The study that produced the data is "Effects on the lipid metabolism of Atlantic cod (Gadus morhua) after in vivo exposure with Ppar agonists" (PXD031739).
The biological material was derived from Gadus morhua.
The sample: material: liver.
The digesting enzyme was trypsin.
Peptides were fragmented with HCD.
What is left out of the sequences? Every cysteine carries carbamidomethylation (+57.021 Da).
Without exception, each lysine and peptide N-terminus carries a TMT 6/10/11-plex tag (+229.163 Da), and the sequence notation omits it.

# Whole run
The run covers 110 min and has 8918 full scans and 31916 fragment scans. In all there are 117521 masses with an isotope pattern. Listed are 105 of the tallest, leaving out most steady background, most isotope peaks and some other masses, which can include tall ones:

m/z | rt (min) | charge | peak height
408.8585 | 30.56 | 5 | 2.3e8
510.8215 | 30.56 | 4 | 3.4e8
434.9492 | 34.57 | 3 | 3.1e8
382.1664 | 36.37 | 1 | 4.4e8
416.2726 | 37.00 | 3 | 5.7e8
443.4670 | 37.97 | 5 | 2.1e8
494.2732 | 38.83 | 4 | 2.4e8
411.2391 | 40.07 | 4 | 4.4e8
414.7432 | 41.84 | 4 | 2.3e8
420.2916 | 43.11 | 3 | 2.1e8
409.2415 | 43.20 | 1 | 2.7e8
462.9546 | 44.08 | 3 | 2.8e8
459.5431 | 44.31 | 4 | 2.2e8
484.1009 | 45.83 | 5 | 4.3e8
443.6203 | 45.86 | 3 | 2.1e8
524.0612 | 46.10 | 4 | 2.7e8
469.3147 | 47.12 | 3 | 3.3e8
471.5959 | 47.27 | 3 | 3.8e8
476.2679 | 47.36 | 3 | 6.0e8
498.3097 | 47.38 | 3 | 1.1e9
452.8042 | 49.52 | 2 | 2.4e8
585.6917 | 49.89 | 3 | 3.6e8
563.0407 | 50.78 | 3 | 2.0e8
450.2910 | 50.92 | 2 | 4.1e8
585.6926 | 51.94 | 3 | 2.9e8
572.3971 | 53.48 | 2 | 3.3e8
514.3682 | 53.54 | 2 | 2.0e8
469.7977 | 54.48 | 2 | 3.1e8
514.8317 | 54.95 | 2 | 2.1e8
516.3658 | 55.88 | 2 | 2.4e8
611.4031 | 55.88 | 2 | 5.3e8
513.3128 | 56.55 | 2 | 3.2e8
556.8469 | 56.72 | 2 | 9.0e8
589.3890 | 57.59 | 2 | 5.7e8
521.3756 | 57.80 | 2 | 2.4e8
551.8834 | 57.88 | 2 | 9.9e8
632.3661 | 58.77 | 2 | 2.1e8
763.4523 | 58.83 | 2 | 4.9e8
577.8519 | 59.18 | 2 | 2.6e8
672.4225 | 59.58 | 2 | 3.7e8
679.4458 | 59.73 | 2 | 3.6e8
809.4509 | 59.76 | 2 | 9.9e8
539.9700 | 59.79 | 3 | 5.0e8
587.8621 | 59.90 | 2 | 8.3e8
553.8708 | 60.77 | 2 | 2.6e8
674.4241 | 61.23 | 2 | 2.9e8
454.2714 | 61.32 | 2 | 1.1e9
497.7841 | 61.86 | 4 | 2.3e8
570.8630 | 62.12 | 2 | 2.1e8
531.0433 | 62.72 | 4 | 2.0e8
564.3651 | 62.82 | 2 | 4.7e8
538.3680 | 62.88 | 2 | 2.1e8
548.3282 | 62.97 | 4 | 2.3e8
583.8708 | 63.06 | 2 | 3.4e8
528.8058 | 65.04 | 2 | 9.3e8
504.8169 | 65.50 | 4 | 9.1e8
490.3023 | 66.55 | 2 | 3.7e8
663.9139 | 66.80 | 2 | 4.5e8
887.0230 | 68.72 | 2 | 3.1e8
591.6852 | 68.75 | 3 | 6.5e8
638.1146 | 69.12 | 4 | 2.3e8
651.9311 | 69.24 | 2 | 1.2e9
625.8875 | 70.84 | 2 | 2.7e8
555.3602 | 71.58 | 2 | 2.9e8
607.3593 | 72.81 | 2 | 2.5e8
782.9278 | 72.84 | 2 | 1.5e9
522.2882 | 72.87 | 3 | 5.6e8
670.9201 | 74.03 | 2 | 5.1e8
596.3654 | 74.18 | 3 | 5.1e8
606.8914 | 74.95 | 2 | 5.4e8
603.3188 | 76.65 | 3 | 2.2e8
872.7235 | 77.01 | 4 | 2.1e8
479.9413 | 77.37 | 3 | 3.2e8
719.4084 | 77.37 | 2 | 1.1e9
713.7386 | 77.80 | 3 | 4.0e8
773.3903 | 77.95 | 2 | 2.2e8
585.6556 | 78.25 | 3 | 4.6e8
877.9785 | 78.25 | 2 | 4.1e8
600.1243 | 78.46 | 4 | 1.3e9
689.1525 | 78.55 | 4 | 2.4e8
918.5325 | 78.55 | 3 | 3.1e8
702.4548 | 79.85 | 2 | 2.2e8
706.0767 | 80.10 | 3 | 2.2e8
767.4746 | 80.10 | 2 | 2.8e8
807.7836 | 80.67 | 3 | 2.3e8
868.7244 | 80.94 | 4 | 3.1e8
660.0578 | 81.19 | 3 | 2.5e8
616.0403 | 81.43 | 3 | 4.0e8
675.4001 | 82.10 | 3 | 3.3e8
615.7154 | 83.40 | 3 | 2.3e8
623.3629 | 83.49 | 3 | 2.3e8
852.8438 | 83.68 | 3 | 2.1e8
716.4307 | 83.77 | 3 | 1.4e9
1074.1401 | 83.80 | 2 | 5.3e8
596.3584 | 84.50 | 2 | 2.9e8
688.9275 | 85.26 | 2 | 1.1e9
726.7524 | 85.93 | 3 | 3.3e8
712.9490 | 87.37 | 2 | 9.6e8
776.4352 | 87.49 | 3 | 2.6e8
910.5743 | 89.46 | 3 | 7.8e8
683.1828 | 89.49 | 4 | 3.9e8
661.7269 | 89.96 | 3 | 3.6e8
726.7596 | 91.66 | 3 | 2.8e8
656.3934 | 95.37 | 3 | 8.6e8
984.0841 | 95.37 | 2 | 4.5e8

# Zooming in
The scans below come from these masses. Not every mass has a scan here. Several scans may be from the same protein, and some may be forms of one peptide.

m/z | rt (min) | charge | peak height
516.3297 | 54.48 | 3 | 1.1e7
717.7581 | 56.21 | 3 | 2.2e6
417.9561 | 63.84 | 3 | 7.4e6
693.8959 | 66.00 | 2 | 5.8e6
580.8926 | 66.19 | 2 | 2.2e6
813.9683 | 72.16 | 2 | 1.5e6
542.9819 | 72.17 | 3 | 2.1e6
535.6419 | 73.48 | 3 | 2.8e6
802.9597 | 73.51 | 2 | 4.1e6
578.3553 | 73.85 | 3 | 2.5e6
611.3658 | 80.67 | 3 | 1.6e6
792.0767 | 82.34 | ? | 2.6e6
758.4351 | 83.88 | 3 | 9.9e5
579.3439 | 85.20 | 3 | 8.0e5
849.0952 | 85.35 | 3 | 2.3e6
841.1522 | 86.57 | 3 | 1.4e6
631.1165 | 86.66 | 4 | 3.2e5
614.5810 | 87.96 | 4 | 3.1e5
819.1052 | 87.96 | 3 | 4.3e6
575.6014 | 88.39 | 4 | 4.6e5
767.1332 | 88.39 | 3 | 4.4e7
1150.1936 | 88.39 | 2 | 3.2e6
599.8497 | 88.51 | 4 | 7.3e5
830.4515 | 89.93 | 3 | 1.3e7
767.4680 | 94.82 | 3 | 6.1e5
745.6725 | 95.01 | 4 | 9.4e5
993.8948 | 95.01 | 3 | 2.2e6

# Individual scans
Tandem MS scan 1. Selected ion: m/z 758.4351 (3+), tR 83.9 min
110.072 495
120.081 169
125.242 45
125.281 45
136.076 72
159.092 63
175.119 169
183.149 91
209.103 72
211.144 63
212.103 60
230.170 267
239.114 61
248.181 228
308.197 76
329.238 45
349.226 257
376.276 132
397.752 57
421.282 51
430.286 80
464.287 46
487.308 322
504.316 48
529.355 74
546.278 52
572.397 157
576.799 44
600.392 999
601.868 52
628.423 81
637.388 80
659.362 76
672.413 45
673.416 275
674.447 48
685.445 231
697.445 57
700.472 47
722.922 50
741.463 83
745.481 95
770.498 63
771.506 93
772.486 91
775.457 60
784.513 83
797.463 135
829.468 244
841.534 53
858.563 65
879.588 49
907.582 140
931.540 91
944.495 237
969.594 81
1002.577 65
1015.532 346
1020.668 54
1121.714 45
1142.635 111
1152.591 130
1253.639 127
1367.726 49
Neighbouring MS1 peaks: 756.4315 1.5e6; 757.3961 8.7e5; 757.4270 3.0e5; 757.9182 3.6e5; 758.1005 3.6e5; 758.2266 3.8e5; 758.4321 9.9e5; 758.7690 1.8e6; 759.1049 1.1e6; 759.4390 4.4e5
Sequence: SLGLPPILTHADAVLANWR
Match confidence: 99%
Protein: Indoleamine 2,3-dioxygenase 1 (A0A8C4Z2E4)
What each peak is:
110.072,H immonium
159.092,W immonium
175.119,y1
183.149,LP-CO internal
209.103,HA internal
211.144,LP internal
230.170,whole tag
239.114,TH internal
308.197,LPP internal
421.282,LPPI internal
430.286,b2
487.308,b3
546.278,y4
572.397,a4
576.799,y10++
600.392,b4
659.362,y5
697.445,b5
722.922,b12++
829.468,y7
879.588,a7
907.582,b7
944.495,y8
1015.532,y9
1020.668,b8
1121.714,b9
1152.591,y10
1253.639,y11

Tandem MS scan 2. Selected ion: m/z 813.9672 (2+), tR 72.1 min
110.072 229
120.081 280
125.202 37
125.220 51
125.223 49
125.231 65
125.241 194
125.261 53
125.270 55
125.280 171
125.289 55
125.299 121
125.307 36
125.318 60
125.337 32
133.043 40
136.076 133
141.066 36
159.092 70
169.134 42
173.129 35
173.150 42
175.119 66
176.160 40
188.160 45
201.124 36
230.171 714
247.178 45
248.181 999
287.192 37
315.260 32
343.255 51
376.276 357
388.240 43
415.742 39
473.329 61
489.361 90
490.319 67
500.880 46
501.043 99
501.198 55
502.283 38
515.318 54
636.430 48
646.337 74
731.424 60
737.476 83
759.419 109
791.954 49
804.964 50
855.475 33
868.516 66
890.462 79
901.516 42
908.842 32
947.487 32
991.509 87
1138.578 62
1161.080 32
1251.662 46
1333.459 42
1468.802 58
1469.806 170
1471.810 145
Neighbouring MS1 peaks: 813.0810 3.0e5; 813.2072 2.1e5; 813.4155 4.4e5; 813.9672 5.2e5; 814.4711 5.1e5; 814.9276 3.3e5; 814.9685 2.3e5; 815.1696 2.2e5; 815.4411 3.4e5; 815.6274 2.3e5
Sequence: GTGGSGIMTFLK
Match confidence: 99%
Protein: Indoleamine 2,3-dioxygenase 1 (A0A8C4Z2E4)
What each peak is:
120.081,F immonium
230.171,whole tag
287.192,b1
376.276,y1
388.240,b2
489.361,y2
502.283,b4
636.430,y3
646.337,b6
731.424,a7
737.476,y4
759.419,b7
804.964,precursor-H2O++
868.516,y5
890.462,b8
991.509,b9
1138.578,b10
1251.662,b11

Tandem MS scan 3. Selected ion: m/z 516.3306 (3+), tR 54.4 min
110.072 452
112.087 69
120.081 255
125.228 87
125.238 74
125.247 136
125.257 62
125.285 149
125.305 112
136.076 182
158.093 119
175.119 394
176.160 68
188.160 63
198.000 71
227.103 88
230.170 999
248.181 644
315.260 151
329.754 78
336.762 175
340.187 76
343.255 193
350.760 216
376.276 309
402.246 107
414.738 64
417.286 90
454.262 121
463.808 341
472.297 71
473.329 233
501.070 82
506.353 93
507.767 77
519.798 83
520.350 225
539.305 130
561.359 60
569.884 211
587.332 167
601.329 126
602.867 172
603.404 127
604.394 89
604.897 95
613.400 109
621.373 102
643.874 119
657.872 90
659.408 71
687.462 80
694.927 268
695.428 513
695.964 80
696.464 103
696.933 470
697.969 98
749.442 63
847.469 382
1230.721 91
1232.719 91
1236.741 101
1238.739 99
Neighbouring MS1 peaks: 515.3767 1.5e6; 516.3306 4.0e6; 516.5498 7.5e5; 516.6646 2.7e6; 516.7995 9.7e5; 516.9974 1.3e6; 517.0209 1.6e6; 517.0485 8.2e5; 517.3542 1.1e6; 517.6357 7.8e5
Sequence: LKPEIVSFR
Match confidence: 99%
Protein: Proteasome activator complex subunit 2 (PSME2, A0A8C5CAD1)
What each peak is:
112.087,R-NH3 immonium
120.081,F immonium
158.093,y1-NH3
175.119,y1
230.170,whole tag
315.260,a1
340.187,PEI internal
343.255,b1
350.760,b2++
402.246,y8+++
463.808,b4++
520.350,b5++
569.884,b6++
602.867,y8++
604.394,b7-H2O++
604.897,b7-H2O++ iso1
613.400,b7++
621.373,y5
847.469,y7

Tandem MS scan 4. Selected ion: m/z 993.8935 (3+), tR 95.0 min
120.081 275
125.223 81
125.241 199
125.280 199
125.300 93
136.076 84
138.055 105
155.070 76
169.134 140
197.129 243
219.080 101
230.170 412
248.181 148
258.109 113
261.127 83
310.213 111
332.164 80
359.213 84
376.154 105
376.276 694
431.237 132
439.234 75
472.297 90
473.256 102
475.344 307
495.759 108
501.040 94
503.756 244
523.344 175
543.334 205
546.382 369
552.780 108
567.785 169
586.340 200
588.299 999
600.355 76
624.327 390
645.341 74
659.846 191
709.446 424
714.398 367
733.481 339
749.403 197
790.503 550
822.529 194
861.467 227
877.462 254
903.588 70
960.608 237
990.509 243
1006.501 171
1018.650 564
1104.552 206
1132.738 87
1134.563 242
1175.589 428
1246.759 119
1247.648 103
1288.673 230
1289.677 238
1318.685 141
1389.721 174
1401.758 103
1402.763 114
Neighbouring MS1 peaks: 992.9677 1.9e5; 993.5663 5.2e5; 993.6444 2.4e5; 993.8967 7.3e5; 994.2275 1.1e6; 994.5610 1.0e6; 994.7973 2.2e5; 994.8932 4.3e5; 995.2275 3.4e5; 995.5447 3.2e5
Sequence: QDIYQEQLAAILEFQGLGPLFK
Match confidence: 99%
Protein: COPI coat complex subunit gamma 2 (A0A8C5BZC4)
What each peak is:
120.081,F immonium
136.076,Y immonium
230.170,whole tag
376.276,y1
472.297,y7-NH3++
473.256,b2
523.344,y2
586.340,b3
733.481,y4
749.403,b4
790.503,y5
877.462,b5
903.588,y6
960.608,y7
1006.501,b6
1134.563,b7
1247.648,b8
1318.685,b9
1389.721,b10
Likely co-fragmented peptide: ELAGNFENAILAM[+15.9949]LDLPVIYAVK, charge 3, m/z 993.56; its peaks: y2 475.344, b3 543.334, y3 546.382, b4 600.355, y4 709.446, b5 714.398, y5 822.529, b6 861.467, b7 990.509, y7 1018.650, b8 1104.552, b9 1175.589, y9 1246.759, b10 1288.673, b11 1401.758

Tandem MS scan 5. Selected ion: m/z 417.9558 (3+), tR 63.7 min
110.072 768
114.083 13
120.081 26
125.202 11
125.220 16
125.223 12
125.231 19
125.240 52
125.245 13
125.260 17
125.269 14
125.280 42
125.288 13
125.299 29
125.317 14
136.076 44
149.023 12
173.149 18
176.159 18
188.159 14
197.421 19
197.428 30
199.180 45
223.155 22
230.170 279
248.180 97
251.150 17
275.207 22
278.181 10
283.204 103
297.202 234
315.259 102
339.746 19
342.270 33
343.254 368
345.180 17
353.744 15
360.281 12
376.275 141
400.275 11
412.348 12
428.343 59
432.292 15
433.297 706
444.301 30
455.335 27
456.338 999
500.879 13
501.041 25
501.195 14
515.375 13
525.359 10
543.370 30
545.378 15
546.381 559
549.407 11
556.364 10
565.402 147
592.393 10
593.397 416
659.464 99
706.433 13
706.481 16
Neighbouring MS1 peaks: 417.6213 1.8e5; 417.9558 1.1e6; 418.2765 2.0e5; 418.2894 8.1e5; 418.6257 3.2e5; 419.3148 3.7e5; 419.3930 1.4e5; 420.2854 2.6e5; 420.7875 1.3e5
Sequence: ILHLLGK
Match confidence: 99%
Protein: COPI coat complex subunit gamma 2 (A0A8C5BZC4)
What each peak is:
110.072,H immonium
223.155,LH-CO internal
230.170,whole tag
251.150,LH internal
297.202,b3++
315.259,a1
343.254,b1
353.744,b4++
376.275,y1
428.343,a2
433.297,y2
456.338,b2
546.381,y3
565.402,a3
593.397,b3
659.464,y4
706.481,b4

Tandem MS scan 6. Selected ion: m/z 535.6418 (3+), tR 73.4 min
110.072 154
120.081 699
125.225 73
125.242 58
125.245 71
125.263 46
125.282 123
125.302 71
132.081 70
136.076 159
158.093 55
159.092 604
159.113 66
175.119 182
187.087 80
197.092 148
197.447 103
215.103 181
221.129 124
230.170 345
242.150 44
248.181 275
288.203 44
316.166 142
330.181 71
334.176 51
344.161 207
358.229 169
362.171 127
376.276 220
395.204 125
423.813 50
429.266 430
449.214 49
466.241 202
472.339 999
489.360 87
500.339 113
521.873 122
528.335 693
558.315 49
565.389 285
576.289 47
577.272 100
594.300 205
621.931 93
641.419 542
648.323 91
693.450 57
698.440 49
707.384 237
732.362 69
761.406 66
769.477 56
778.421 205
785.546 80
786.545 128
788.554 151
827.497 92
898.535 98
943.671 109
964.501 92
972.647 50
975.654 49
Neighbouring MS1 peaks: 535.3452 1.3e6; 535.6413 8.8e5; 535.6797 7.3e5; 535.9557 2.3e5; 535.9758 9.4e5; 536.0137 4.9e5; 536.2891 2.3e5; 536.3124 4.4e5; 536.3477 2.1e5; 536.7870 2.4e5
Sequence: QAVIWALQAGYR
Match confidence: 99%
Protein: alcohol dehydrogenase (NADP(+)) (akr1a1b, A0A8C5FV37)
What each peak is:
136.076,Y immonium
158.093,y1-NH3
159.092,W immonium
175.119,y1
230.170,whole tag
242.150,LQ internal
358.229,b1
395.204,y3
429.266,b2
449.214,y4-NH3
466.241,y4
500.339,a3
528.335,b3
577.272,y5-NH3
594.300,y5
641.419,b4
707.384,y6
778.421,y7
827.497,b5
898.535,b6
964.501,y8

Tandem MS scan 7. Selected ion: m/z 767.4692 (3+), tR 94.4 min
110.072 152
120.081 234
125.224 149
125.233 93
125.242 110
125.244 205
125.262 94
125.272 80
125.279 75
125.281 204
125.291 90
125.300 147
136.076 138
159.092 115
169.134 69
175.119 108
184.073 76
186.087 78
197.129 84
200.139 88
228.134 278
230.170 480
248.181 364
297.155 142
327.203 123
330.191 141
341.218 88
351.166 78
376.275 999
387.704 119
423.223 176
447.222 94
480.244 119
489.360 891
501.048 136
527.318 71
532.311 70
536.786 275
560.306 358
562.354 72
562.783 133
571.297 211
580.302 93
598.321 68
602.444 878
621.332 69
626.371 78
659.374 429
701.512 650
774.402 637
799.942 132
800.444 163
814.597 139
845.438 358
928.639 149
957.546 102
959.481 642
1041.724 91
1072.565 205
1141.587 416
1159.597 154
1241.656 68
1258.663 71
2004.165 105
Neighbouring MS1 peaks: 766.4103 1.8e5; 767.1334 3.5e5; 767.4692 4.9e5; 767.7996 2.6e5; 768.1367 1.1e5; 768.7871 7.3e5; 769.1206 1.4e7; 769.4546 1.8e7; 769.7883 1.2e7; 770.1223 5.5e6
Sequence: GCIVDANLSVLNLVIIK picked at isotope +1
Match confidence: 99%
Protein: Small ribosomal subunit protein eS6 (SMU1, A0A8C4ZJD3)
What each peak is:
186.087,AN internal
200.139,NL-CO internal
228.134,NL internal
230.170,whole tag
327.203,VLN internal
341.218,LNL internal
376.275,y1
447.222,b2
489.360,y2
532.311,a3
560.306,b3
602.444,y3
659.374,b4
701.512,y4
774.402,b5
814.597,y5
845.438,b6
928.639,y6
959.481,b7
1041.724,y7
1072.565,b8
1141.587,b9-H2O
1159.597,b9
1258.663,b10

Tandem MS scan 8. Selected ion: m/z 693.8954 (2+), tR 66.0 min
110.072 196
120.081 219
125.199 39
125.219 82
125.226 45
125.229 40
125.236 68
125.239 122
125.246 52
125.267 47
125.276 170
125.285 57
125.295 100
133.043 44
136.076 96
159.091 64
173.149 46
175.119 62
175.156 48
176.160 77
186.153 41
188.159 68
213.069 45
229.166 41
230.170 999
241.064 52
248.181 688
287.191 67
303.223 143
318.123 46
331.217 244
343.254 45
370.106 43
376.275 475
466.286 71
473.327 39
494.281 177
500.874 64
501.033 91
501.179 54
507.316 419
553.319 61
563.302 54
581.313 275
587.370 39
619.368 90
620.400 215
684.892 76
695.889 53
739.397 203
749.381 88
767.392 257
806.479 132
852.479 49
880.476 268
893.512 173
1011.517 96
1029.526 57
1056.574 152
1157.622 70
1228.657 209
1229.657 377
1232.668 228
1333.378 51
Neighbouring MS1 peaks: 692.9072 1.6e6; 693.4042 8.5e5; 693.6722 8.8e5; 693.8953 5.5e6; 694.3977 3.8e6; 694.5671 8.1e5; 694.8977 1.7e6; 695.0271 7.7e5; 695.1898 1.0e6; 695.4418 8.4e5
Sequence: TYSWIMK
Match confidence: 99%
Protein: Chitobiase, di-N-acetyl- (CTBS, A0A8C4ZLQ2)
What each peak is:
136.076,Y immonium
159.091,W immonium
230.170,whole tag
303.223,a1
331.217,b1
376.275,y1
466.286,a2
494.281,b2
507.316,y2
553.319,a3
563.302,b3-H2O
581.313,b3
620.400,y3
684.892,precursor-H2O++
739.397,a4
749.381,b4-H2O
767.392,b4
806.479,y4
852.479,a5
880.476,b5
893.512,y5
1011.517,b6
1056.574,y6

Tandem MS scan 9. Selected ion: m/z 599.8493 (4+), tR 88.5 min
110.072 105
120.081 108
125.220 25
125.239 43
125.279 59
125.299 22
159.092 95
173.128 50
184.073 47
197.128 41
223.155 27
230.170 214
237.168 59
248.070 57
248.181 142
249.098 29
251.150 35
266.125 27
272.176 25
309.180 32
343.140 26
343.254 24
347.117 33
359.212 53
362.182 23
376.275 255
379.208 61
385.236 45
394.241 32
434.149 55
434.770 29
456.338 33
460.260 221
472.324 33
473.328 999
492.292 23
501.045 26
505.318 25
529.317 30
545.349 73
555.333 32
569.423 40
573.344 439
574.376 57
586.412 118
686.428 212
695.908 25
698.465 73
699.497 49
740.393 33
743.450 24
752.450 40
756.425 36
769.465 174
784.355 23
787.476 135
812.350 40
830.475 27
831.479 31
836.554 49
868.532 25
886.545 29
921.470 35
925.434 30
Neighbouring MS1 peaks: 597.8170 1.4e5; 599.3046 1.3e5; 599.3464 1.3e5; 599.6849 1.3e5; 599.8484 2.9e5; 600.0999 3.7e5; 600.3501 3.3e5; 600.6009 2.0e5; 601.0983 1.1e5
Sequence: ETIITVSCWIQHLIPK
Match confidence: 99%
Protein: Proteasome activator complex subunit 2 (PSME2, A0A8C5CAD1)
What each peak is:
110.072,H immonium
159.092,W immonium
223.155,HL-CO internal
230.170,whole tag
237.168,y2++
248.070,SC internal
251.150,HL internal
266.125,QH internal
347.117,CW internal
359.212,b1
376.275,y1
379.208,IQH internal
434.149,SCW internal
460.260,b2
473.328,y2
492.292,IQHL internal
545.349,a3
555.333,b3-H2O
573.344,b3
586.412,y3
686.428,b4
699.497,y4
769.465,b5-H2O
787.476,b5
836.554,y5
868.532,b6-H2O
886.545,b6

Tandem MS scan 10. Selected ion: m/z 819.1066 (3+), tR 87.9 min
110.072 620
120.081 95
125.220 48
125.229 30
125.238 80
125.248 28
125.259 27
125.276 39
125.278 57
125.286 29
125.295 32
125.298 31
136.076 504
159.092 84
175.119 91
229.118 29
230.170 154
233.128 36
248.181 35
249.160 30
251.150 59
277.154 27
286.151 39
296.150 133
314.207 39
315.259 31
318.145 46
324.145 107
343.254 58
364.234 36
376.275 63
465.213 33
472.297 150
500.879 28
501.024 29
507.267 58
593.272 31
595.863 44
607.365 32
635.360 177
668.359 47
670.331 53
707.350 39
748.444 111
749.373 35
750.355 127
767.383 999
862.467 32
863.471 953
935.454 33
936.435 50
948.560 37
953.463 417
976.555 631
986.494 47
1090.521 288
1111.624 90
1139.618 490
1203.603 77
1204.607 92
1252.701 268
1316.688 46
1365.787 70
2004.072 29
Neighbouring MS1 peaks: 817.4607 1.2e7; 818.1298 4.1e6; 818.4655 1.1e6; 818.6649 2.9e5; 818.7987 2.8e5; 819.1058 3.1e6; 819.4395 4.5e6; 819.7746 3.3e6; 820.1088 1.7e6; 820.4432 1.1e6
Sequence: LEYLDLYLIHWPYGFQR
Match confidence: 99%
Protein: alcohol dehydrogenase (NADP(+)) (akr1a1b, A0A8C5FV37)
What each peak is:
110.072,H immonium
120.081,F immonium
136.076,Y immonium
159.092,W immonium
175.119,y1
229.118,LD internal
230.170,whole tag
249.160,YL-CO internal
251.150,IH internal
277.154,YL internal
286.151,y2-NH3
296.150,HW-CO internal
315.259,a1
318.145,PYG internal
324.145,HW internal
343.254,b1
364.234,LIH internal
465.213,PYGF internal
472.297,b2
507.267,y4
593.272,PYGFQ internal
607.365,a3
635.360,b3
670.331,y5
748.444,b4
750.355,y6-NH3
767.383,y6
863.471,b5
936.435,y7-NH3
948.560,a6
953.463,y7
976.555,b6
1090.521,y8
1111.624,a7
1139.618,b7
1203.603,y9
1204.607,y9 iso1
1252.701,b8
1316.688,y10
1365.787,b9

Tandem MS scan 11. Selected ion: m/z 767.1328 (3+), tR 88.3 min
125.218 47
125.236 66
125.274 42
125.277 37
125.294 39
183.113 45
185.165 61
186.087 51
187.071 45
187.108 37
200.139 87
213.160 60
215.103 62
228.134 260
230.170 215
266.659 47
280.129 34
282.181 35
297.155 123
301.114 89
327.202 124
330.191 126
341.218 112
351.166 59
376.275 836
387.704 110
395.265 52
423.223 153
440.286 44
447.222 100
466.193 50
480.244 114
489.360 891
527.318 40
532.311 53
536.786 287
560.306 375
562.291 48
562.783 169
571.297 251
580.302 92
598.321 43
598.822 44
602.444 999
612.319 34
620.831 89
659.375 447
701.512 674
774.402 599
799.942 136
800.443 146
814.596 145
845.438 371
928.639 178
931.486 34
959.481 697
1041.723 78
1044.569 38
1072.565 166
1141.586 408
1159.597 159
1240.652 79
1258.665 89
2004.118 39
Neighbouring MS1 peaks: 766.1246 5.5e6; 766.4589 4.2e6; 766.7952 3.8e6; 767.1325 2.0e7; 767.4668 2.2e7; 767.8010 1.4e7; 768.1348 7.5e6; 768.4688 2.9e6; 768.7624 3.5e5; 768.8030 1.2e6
Sequence: GCIVDANLSVLNLVIIK
Match confidence: 99%
Protein: Small ribosomal subunit protein eS6 (SMU1, A0A8C4ZJD3)
What each peak is:
185.165,IV-CO internal
186.087,AN internal
187.071,DA internal
187.108,SV internal
200.139,NL-CO internal
213.160,IV internal
215.103,VD internal
228.134,NL internal
230.170,whole tag
301.114,DAN internal
327.202,VLN internal
341.218,LNL internal
376.275,y1
440.286,VLNL internal
447.222,b2
489.360,y2
532.311,a3
560.306,b3
602.444,y3
659.375,b4
701.512,y4
774.402,b5
814.596,y5
845.438,b6
928.639,y6
931.486,a7
959.481,b7
1041.723,y7
1044.569,a8
1072.565,b8
1141.586,b9-H2O
1159.597,b9
1240.652,b10-H2O
1258.665,b10

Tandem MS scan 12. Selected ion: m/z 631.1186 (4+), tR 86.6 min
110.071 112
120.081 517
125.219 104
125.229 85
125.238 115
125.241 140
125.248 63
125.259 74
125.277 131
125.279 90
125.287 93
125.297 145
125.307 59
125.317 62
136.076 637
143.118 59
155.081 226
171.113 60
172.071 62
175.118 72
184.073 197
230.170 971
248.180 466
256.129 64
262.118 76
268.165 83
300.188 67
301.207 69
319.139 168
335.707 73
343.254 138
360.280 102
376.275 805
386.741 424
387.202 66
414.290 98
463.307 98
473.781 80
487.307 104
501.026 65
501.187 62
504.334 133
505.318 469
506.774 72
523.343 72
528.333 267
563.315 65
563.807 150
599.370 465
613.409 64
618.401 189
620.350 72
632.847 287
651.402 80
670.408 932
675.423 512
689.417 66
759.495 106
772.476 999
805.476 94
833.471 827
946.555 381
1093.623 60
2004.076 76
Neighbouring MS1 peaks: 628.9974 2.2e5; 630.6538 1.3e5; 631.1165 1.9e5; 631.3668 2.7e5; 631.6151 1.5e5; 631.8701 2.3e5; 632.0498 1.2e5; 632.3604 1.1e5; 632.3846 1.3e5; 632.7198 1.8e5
Sequence: ALNAAYIFNGLSVSVPGLEK
Match confidence: 99%
Protein: COPI coat complex subunit gamma 2 (A0A8C5BZC4)
What each peak is:
120.081,F immonium
136.076,Y immonium
143.118,GL-CO internal
155.081,PG internal
171.113,GL internal
172.071,NG internal
230.170,whole tag
262.118,FN internal
268.165,PGL internal
301.207,b1
319.139,FNG internal
376.275,y1
386.741,y5++
414.290,b2
487.307,y2-H2O
505.318,y2
528.333,b3
599.370,b4
618.401,y3
670.408,b5
675.423,y4
772.476,y5
805.476,a6
833.471,b6
946.555,b7
1093.623,b8

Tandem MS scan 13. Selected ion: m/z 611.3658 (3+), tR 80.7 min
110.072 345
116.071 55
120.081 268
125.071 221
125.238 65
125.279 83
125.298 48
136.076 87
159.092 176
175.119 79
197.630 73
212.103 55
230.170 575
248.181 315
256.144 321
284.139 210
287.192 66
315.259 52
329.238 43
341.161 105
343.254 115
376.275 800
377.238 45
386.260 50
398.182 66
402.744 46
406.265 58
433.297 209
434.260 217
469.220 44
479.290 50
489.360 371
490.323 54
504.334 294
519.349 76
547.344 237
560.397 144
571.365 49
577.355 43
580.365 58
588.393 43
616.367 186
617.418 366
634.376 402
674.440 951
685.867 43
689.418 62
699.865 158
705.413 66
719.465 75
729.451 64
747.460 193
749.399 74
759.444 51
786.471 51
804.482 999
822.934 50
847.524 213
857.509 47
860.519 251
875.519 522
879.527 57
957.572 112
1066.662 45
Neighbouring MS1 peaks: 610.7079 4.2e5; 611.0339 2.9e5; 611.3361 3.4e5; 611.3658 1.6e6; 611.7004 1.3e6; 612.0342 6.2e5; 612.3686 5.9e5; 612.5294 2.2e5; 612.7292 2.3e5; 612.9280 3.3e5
Sequence: GFISLGAPWGGAIK
Match confidence: 99%
Protein: Phosphatidylcholine-sterol acyltransferase (lcat, A0A8C4Z2M3)
What each peak is:
120.081,F immonium
159.092,W immonium
230.170,whole tag
256.144,PW-CO internal
284.139,PW internal
287.192,b1
341.161,PWG internal
376.275,y1
398.182,PWGG internal
406.265,a2
434.260,b2
469.220,PWGGA internal
479.290,y7++
489.360,y2
519.349,a3
547.344,b3
560.397,y3
616.367,b4-H2O
617.418,y4
634.376,b4
674.440,y5
719.465,a5
729.451,b5-H2O
747.460,b5
786.471,b6-H2O
804.482,b6
847.524,a7
857.509,b7-H2O
860.519,y6
875.519,b7
957.572,y7

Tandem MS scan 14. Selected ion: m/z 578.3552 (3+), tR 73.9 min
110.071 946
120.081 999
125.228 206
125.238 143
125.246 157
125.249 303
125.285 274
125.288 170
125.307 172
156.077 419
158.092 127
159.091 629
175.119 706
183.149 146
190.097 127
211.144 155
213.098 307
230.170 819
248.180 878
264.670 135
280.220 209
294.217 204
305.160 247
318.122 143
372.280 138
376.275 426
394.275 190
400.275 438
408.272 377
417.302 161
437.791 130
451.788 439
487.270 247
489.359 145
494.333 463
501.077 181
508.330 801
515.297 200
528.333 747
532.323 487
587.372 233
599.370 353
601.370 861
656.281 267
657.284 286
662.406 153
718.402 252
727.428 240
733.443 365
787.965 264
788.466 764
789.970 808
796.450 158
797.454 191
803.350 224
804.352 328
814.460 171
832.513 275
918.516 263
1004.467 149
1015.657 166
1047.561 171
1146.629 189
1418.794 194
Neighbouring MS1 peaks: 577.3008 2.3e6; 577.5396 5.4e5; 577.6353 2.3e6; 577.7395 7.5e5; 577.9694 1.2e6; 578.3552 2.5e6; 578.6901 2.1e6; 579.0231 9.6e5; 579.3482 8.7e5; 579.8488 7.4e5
Sequence: KVESLWPIFR
Match confidence: 99%
Protein: Protein BUD31 homolog (bud31, A0A8C4YWU4)
What each peak is:
120.081,F immonium
158.092,y1-NH3
159.091,W immonium
175.119,y1
230.170,whole tag
294.217,b1++
305.160,y2-NH3
408.272,b3++
451.788,b4++
508.330,b5++
515.297,y4-NH3
532.323,y4
601.370,b6++
718.402,y5
814.460,y6-NH3
918.516,y7
1015.657,b5
1047.561,y8
1146.629,y9
Likely co-fragmented peptide: GIQAQSLFSSFCR, charge 3, m/z 577.30; its peaks: b2 400.275, b3 528.333, b4 599.370, y5 656.281, b5 727.428, y6 803.350

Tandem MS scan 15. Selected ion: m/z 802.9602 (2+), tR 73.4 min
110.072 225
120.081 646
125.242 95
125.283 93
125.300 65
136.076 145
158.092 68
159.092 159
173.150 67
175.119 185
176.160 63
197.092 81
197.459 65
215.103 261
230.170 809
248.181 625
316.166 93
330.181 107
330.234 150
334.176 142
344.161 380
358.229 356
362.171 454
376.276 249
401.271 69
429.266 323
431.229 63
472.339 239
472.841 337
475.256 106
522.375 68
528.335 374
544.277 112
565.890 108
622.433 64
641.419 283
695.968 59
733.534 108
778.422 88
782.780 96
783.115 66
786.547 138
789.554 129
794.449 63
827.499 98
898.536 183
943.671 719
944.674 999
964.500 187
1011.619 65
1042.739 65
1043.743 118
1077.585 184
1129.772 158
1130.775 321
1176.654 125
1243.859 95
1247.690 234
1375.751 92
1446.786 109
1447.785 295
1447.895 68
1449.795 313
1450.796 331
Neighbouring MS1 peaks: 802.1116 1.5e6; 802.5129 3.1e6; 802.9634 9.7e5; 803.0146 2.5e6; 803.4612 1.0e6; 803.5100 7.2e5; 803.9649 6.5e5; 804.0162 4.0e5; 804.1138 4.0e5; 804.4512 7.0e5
Same neutral mass as scan 6, in a different charge state and at about the same time. Shared peaks include scan 6's b2, b3, b4, b5, b6, y1, y7 and y8.
Sequence: QAVIWALQAGYR
Match confidence: 99%
Protein: alcohol dehydrogenase (NADP(+)) (akr1a1b, A0A8C5FV37)
What each peak is:
136.076,Y immonium
158.092,y1-NH3
159.092,W immonium
175.119,y1
230.170,whole tag
330.234,a1
358.229,b1
401.271,a2
429.266,b2
528.335,b3
641.419,b4
778.422,y7
794.449,precursor-NH3++
827.499,b5
898.536,b6
964.500,y8
1011.619,b7
1077.585,y9
1176.654,y10
1247.690,y11

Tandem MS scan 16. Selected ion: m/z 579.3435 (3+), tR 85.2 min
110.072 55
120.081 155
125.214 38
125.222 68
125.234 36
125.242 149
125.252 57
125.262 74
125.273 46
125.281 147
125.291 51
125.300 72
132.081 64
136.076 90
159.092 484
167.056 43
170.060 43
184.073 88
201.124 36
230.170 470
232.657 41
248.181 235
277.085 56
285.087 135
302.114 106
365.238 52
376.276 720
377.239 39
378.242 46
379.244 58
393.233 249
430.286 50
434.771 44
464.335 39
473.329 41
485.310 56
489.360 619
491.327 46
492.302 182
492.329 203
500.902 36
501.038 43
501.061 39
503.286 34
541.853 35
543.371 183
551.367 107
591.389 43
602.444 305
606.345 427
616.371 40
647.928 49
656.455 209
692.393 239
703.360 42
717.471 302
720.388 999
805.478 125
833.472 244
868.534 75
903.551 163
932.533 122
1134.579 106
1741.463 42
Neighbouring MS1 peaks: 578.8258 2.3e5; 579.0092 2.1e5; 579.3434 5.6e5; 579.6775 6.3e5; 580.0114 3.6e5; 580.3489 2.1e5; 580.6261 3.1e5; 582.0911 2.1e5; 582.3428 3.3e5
Sequence: YVNNIWDLLK
Match confidence: 99%
Protein: Cullin family profile domain-containing protein (cul3b, A0A8C5A2R7)
What each peak is:
136.076,Y immonium
159.092,W immonium
230.170,whole tag
302.114,WD internal
365.238,a1
376.276,y1
393.233,b1
489.360,y2
492.302,b2
602.444,y3
606.345,b3
692.393,a4
703.360,b4-NH3
717.471,y4
720.388,b4
805.478,a5
833.472,b5
903.551,y5
1134.579,b7

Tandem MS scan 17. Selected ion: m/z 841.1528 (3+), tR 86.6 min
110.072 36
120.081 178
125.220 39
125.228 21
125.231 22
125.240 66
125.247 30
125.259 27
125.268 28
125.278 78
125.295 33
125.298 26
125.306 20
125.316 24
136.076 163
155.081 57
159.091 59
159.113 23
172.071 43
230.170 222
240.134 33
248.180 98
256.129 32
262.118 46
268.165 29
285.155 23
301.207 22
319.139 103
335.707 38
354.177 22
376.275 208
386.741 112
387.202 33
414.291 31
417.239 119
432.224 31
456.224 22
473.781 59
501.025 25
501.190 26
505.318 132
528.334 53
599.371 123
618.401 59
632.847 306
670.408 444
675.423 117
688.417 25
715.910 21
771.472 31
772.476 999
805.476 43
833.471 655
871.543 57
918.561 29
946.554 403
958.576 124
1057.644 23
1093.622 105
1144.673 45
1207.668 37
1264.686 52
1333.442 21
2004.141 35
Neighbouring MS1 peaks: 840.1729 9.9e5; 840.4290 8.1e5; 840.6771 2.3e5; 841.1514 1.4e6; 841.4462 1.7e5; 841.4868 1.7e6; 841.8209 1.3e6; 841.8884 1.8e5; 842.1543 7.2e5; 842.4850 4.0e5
Same neutral mass as scan 12, in a different charge state and at about the same time. Recurring here: scan 12's b7, b8, y1, y2, y3, y4, y5 and y5++.
Sequence: ALNAAYIFNGLSVSVPGLEK
Match confidence: 99%
Protein: COPI coat complex subunit gamma 2 (A0A8C5BZC4)
What each peak is:
120.081,F immonium
136.076,Y immonium
155.081,PG internal
172.071,NG internal
230.170,whole tag
262.118,FN internal
268.165,PGL internal
285.155,NGL internal
301.207,b1
319.139,FNG internal
376.275,y1
386.741,y5++
414.291,b2
432.224,IFNG internal
505.318,y2
528.334,b3
599.371,b4
618.401,y3
670.408,b5
675.423,y4
772.476,y5
805.476,a6
833.471,b6
871.543,y6
918.561,a7
946.554,b7
958.576,y7
1057.644,y8
1093.622,b8
1144.673,y9
1207.668,b9
1264.686,b10

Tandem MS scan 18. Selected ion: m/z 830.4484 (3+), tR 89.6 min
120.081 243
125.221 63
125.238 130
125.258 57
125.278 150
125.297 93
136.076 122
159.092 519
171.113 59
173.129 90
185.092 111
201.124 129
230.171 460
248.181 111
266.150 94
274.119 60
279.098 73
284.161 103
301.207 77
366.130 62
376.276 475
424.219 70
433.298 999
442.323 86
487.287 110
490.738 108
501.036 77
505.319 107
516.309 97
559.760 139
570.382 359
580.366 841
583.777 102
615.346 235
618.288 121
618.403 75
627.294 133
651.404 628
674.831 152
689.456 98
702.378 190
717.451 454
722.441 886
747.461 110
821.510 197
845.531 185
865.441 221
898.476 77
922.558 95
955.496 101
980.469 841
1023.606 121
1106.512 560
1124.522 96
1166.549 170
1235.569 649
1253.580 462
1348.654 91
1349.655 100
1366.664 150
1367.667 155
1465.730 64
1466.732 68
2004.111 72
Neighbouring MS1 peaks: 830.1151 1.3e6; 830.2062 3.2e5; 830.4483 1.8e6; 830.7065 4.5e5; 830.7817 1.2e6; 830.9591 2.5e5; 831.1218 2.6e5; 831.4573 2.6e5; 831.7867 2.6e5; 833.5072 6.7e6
Sequence: AWQSYDWSIVTTVAAFGK picked at isotope +1
Match confidence: 99%
Protein: Chitobiase, di-N-acetyl- (CTBS, A0A8C4ZLQ2)
What each peak is:
120.081,F immonium
136.076,Y immonium
159.092,W immonium
171.113,VA internal
173.129,SI-CO internal
201.124,SI internal
230.171,whole tag
274.119,WS internal
279.098,YD internal
301.207,b1
366.130,SYD internal
376.276,y1
433.298,y2
487.287,b2
580.366,y3
615.346,b3
651.404,y4
702.378,b4
722.441,y5
821.510,y6
865.441,b5
922.558,y7
980.469,b6
1023.606,y8
1166.549,b7
1235.569,b8-H2O
1253.580,b8
1348.654,b9-H2O
1349.655,b9-H2O iso1
1366.664,b9
1367.667,b9 iso1
1465.730,b10
1466.732,b10 iso1

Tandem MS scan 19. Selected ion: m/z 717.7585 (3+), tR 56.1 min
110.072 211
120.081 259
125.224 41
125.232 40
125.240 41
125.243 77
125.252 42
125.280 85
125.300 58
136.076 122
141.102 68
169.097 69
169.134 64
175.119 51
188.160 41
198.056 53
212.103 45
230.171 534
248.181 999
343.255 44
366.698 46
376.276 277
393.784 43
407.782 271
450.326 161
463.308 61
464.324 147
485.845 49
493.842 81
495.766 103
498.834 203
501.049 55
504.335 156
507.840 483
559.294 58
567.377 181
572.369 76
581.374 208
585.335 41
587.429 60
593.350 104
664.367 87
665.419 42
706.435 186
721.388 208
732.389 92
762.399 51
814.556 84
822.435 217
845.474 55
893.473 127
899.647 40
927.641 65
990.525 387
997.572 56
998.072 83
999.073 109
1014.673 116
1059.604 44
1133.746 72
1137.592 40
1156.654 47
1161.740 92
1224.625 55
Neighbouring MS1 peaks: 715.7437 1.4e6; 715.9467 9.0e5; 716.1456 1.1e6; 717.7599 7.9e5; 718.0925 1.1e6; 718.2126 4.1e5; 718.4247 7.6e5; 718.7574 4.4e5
Sequence: KLNISFPATGCQK
Match confidence: 99%
Protein: Small ribosomal subunit protein eS6 (SMU1, A0A8C4ZJD3)
What each peak is:
120.081,F immonium
141.102,PA-CO internal
169.097,PA internal
230.171,whole tag
376.276,y1
407.782,b3++
464.324,b4++
495.766,y7++
498.834,b5-H2O++
504.335,y2
507.840,b5++
572.369,b6-H2O++
581.374,b6++
587.429,b1
664.367,y3
665.419,b8++
721.388,y4
814.556,b3
822.435,y5
893.473,y6
899.647,a4
927.641,b4
990.525,y7
1014.673,b5
1133.746,a6
1137.592,y8
1161.740,b6
1224.625,y9

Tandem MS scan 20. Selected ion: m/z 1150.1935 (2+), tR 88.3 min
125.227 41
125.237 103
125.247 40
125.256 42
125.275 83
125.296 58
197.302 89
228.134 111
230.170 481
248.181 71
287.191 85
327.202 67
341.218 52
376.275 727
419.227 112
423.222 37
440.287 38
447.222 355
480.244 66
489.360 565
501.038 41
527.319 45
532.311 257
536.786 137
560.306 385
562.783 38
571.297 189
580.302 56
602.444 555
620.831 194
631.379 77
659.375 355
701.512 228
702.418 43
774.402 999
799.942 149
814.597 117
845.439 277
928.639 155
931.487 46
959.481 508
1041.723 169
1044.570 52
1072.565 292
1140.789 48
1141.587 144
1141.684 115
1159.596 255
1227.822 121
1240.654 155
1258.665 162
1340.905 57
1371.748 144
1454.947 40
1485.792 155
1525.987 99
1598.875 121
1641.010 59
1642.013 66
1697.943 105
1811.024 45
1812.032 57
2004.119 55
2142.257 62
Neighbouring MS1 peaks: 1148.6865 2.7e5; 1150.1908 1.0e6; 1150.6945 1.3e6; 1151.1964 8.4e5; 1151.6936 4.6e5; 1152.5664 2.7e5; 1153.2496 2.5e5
Same neutral mass as scan 11, in a different charge state and at about the same time. Shared peaks include scan 11's b10, y1, y2, y3, y4, y5, y6 and y7.
Sequence: GCIVDANLSVLNLVIIK
Match confidence: 99%
Protein: Small ribosomal subunit protein eS6 (SMU1, A0A8C4ZJD3)
What each peak is:
228.134,NL internal
230.170,whole tag
287.191,b1
327.202,VLN internal
341.218,LNL internal
376.275,y1
419.227,a2
440.287,VLNL internal
447.222,b2
489.360,y2
532.311,a3
560.306,b3
602.444,y3
631.379,a4
659.375,b4
701.512,y4
774.402,b5
814.597,y5
845.439,b6
928.639,y6
931.487,a7
959.481,b7
1041.723,y7
1044.570,a8
1072.565,b8
1140.789,y8
1141.587,b9-H2O
1141.684,precursor-NH3++
1159.596,b9
1227.822,y9
1240.654,b10-H2O
1258.665,b10
1340.905,y10
1371.748,b11
1454.947,y11
1485.792,b12
1525.987,y12
1598.875,b13
1641.010,y13
1642.013,y13 iso1
1697.943,b14
1811.024,b15
1812.032,b15 iso1

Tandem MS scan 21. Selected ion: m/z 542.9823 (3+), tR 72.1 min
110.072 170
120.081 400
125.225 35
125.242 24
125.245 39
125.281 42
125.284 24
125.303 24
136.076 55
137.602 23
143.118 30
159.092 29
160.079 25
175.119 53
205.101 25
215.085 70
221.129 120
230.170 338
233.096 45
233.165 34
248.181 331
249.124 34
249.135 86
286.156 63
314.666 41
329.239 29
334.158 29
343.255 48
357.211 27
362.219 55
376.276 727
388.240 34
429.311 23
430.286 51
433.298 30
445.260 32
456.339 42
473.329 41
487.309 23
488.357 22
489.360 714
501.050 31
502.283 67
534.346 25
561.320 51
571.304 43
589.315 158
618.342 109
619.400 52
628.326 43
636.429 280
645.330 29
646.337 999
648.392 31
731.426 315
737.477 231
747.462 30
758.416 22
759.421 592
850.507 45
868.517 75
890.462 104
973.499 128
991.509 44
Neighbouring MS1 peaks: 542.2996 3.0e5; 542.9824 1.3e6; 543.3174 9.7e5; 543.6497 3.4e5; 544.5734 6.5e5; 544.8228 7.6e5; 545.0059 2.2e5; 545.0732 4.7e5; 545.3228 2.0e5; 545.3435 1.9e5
Same neutral mass as scan 2, in a different charge state and at about the same time. The peaks in common include scan 2's b7, b8, b9, y1, y2, y3, y4 and y5.
Sequence: GTGGSGIMTFLK
Match confidence: 99%
Protein: Indoleamine 2,3-dioxygenase 1 (A0A8C4Z2E4)
What each peak is:
120.081,F immonium
205.101,MT-CO internal
215.085,MT-H2O internal
221.129,TF-CO internal
230.170,whole tag
233.096,MT internal
249.124,TF internal
376.276,y1
388.240,b2
445.260,b3
489.360,y2
502.283,b4
561.320,a5
571.304,b5-H2O
589.315,b5
618.342,a6
619.400,y3-NH3
628.326,b6-H2O
636.429,y3
646.337,b6
731.426,a7
737.477,y4
759.421,b7
850.507,y5-H2O
868.517,y5
890.462,b8
973.499,b9-H2O
991.509,b9

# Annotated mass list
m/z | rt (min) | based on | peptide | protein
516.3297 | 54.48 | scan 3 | LKPEIVSFR | PSME2
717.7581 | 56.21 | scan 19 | KLNISFPATGCQK | SMU1
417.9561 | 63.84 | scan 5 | ILHLLGK | COPI coat complex subunit gamma 2 (A0A8C5BZC4)
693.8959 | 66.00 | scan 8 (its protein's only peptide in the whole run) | TYSWIMK | CTBS (rests on one peptide)
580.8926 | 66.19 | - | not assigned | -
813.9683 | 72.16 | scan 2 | GTGGSGIMTFLK | Indoleamine 2,3-dioxygenase 1 (A0A8C4Z2E4)
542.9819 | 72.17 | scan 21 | GTGGSGIMTFLK | Indoleamine 2,3-dioxygenase 1 (A0A8C4Z2E4)
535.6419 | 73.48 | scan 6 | QAVIWALQAGYR | akr1a1b
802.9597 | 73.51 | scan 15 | QAVIWALQAGYR | akr1a1b
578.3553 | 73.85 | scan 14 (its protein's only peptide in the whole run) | KVESLWPIFR | bud31 (rests on one peptide)
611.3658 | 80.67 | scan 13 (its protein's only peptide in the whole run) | GFISLGAPWGGAIK | lcat (rests on one peptide)
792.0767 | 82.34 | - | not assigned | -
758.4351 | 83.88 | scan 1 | SLGLPPILTHADAVLANWR | Indoleamine 2,3-dioxygenase 1 (A0A8C4Z2E4)
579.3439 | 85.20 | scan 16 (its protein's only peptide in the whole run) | YVNNIWDLLK | cul3b (rests on one peptide)
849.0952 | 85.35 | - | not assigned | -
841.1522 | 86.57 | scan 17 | ALNAAYIFNGLSVSVPGLEK | COPI coat complex subunit gamma 2 (A0A8C5BZC4)
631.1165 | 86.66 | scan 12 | ALNAAYIFNGLSVSVPGLEK | COPI coat complex subunit gamma 2 (A0A8C5BZC4)
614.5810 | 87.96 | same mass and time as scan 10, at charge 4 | LEYLDLYLIHWPYGFQR | akr1a1b
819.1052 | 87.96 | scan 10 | LEYLDLYLIHWPYGFQR | akr1a1b
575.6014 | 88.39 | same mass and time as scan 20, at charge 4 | GCIVDANLSVLNLVIIK | SMU1
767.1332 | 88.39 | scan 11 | GCIVDANLSVLNLVIIK | SMU1
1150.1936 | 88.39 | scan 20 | GCIVDANLSVLNLVIIK | SMU1
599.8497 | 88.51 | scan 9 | ETIITVSCWIQHLIPK | PSME2
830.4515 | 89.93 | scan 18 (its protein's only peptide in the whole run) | AWQSYDWSIVTTVAAFGK picked at isotope +1 | CTBS (rests on one peptide)
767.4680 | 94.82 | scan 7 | GCIVDANLSVLNLVIIK picked at isotope +1 | SMU1
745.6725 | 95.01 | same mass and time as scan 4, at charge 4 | QDIYQEQLAAILEFQGLGPLFK | COPI coat complex subunit gamma 2 (A0A8C5BZC4)
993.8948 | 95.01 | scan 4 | QDIYQEQLAAILEFQGLGPLFK | COPI coat complex subunit gamma 2 (A0A8C5BZC4)

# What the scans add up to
- Scans 1, 2 and 21: 2 peptides of Indoleamine 2,3-dioxygenase 1 (A0A8C4Z2E4). These scans cover residues 120-138 and 382-393 of its 426 residues.
- Scans 3 and 9: 2 peptides of Proteasome activator complex subunit 2 (PSME2, A0A8C5CAD1). These scans cover residues 112-136 of its 244 residues.
- Scans 4, 5, 12 and 17: 3 peptides of COPI coat complex subunit gamma 2 (A0A8C5BZC4). These scans cover residues 455-461, 541-560 and 605-626 of its 1240 residues.
- Scans 6, 10 and 15: 2 peptides of alcohol dehydrogenase (NADP(+)) (akr1a1b, A0A8C5FV37). These scans cover residues 42-53 and 115-131 of its 336 residues.
- Scans 7, 11, 19 and 20: 2 peptides of Small ribosomal subunit protein eS6 (SMU1, A0A8C4ZJD3). These scans cover residues 2-14 and 99-115 of its 756 residues.
- Scans 8 and 18: 2 peptides of Chitobiase, di-N-acetyl- (CTBS, A0A8C4ZLQ2). These scans cover residues 55-72 and 276-282 of its 366 residues.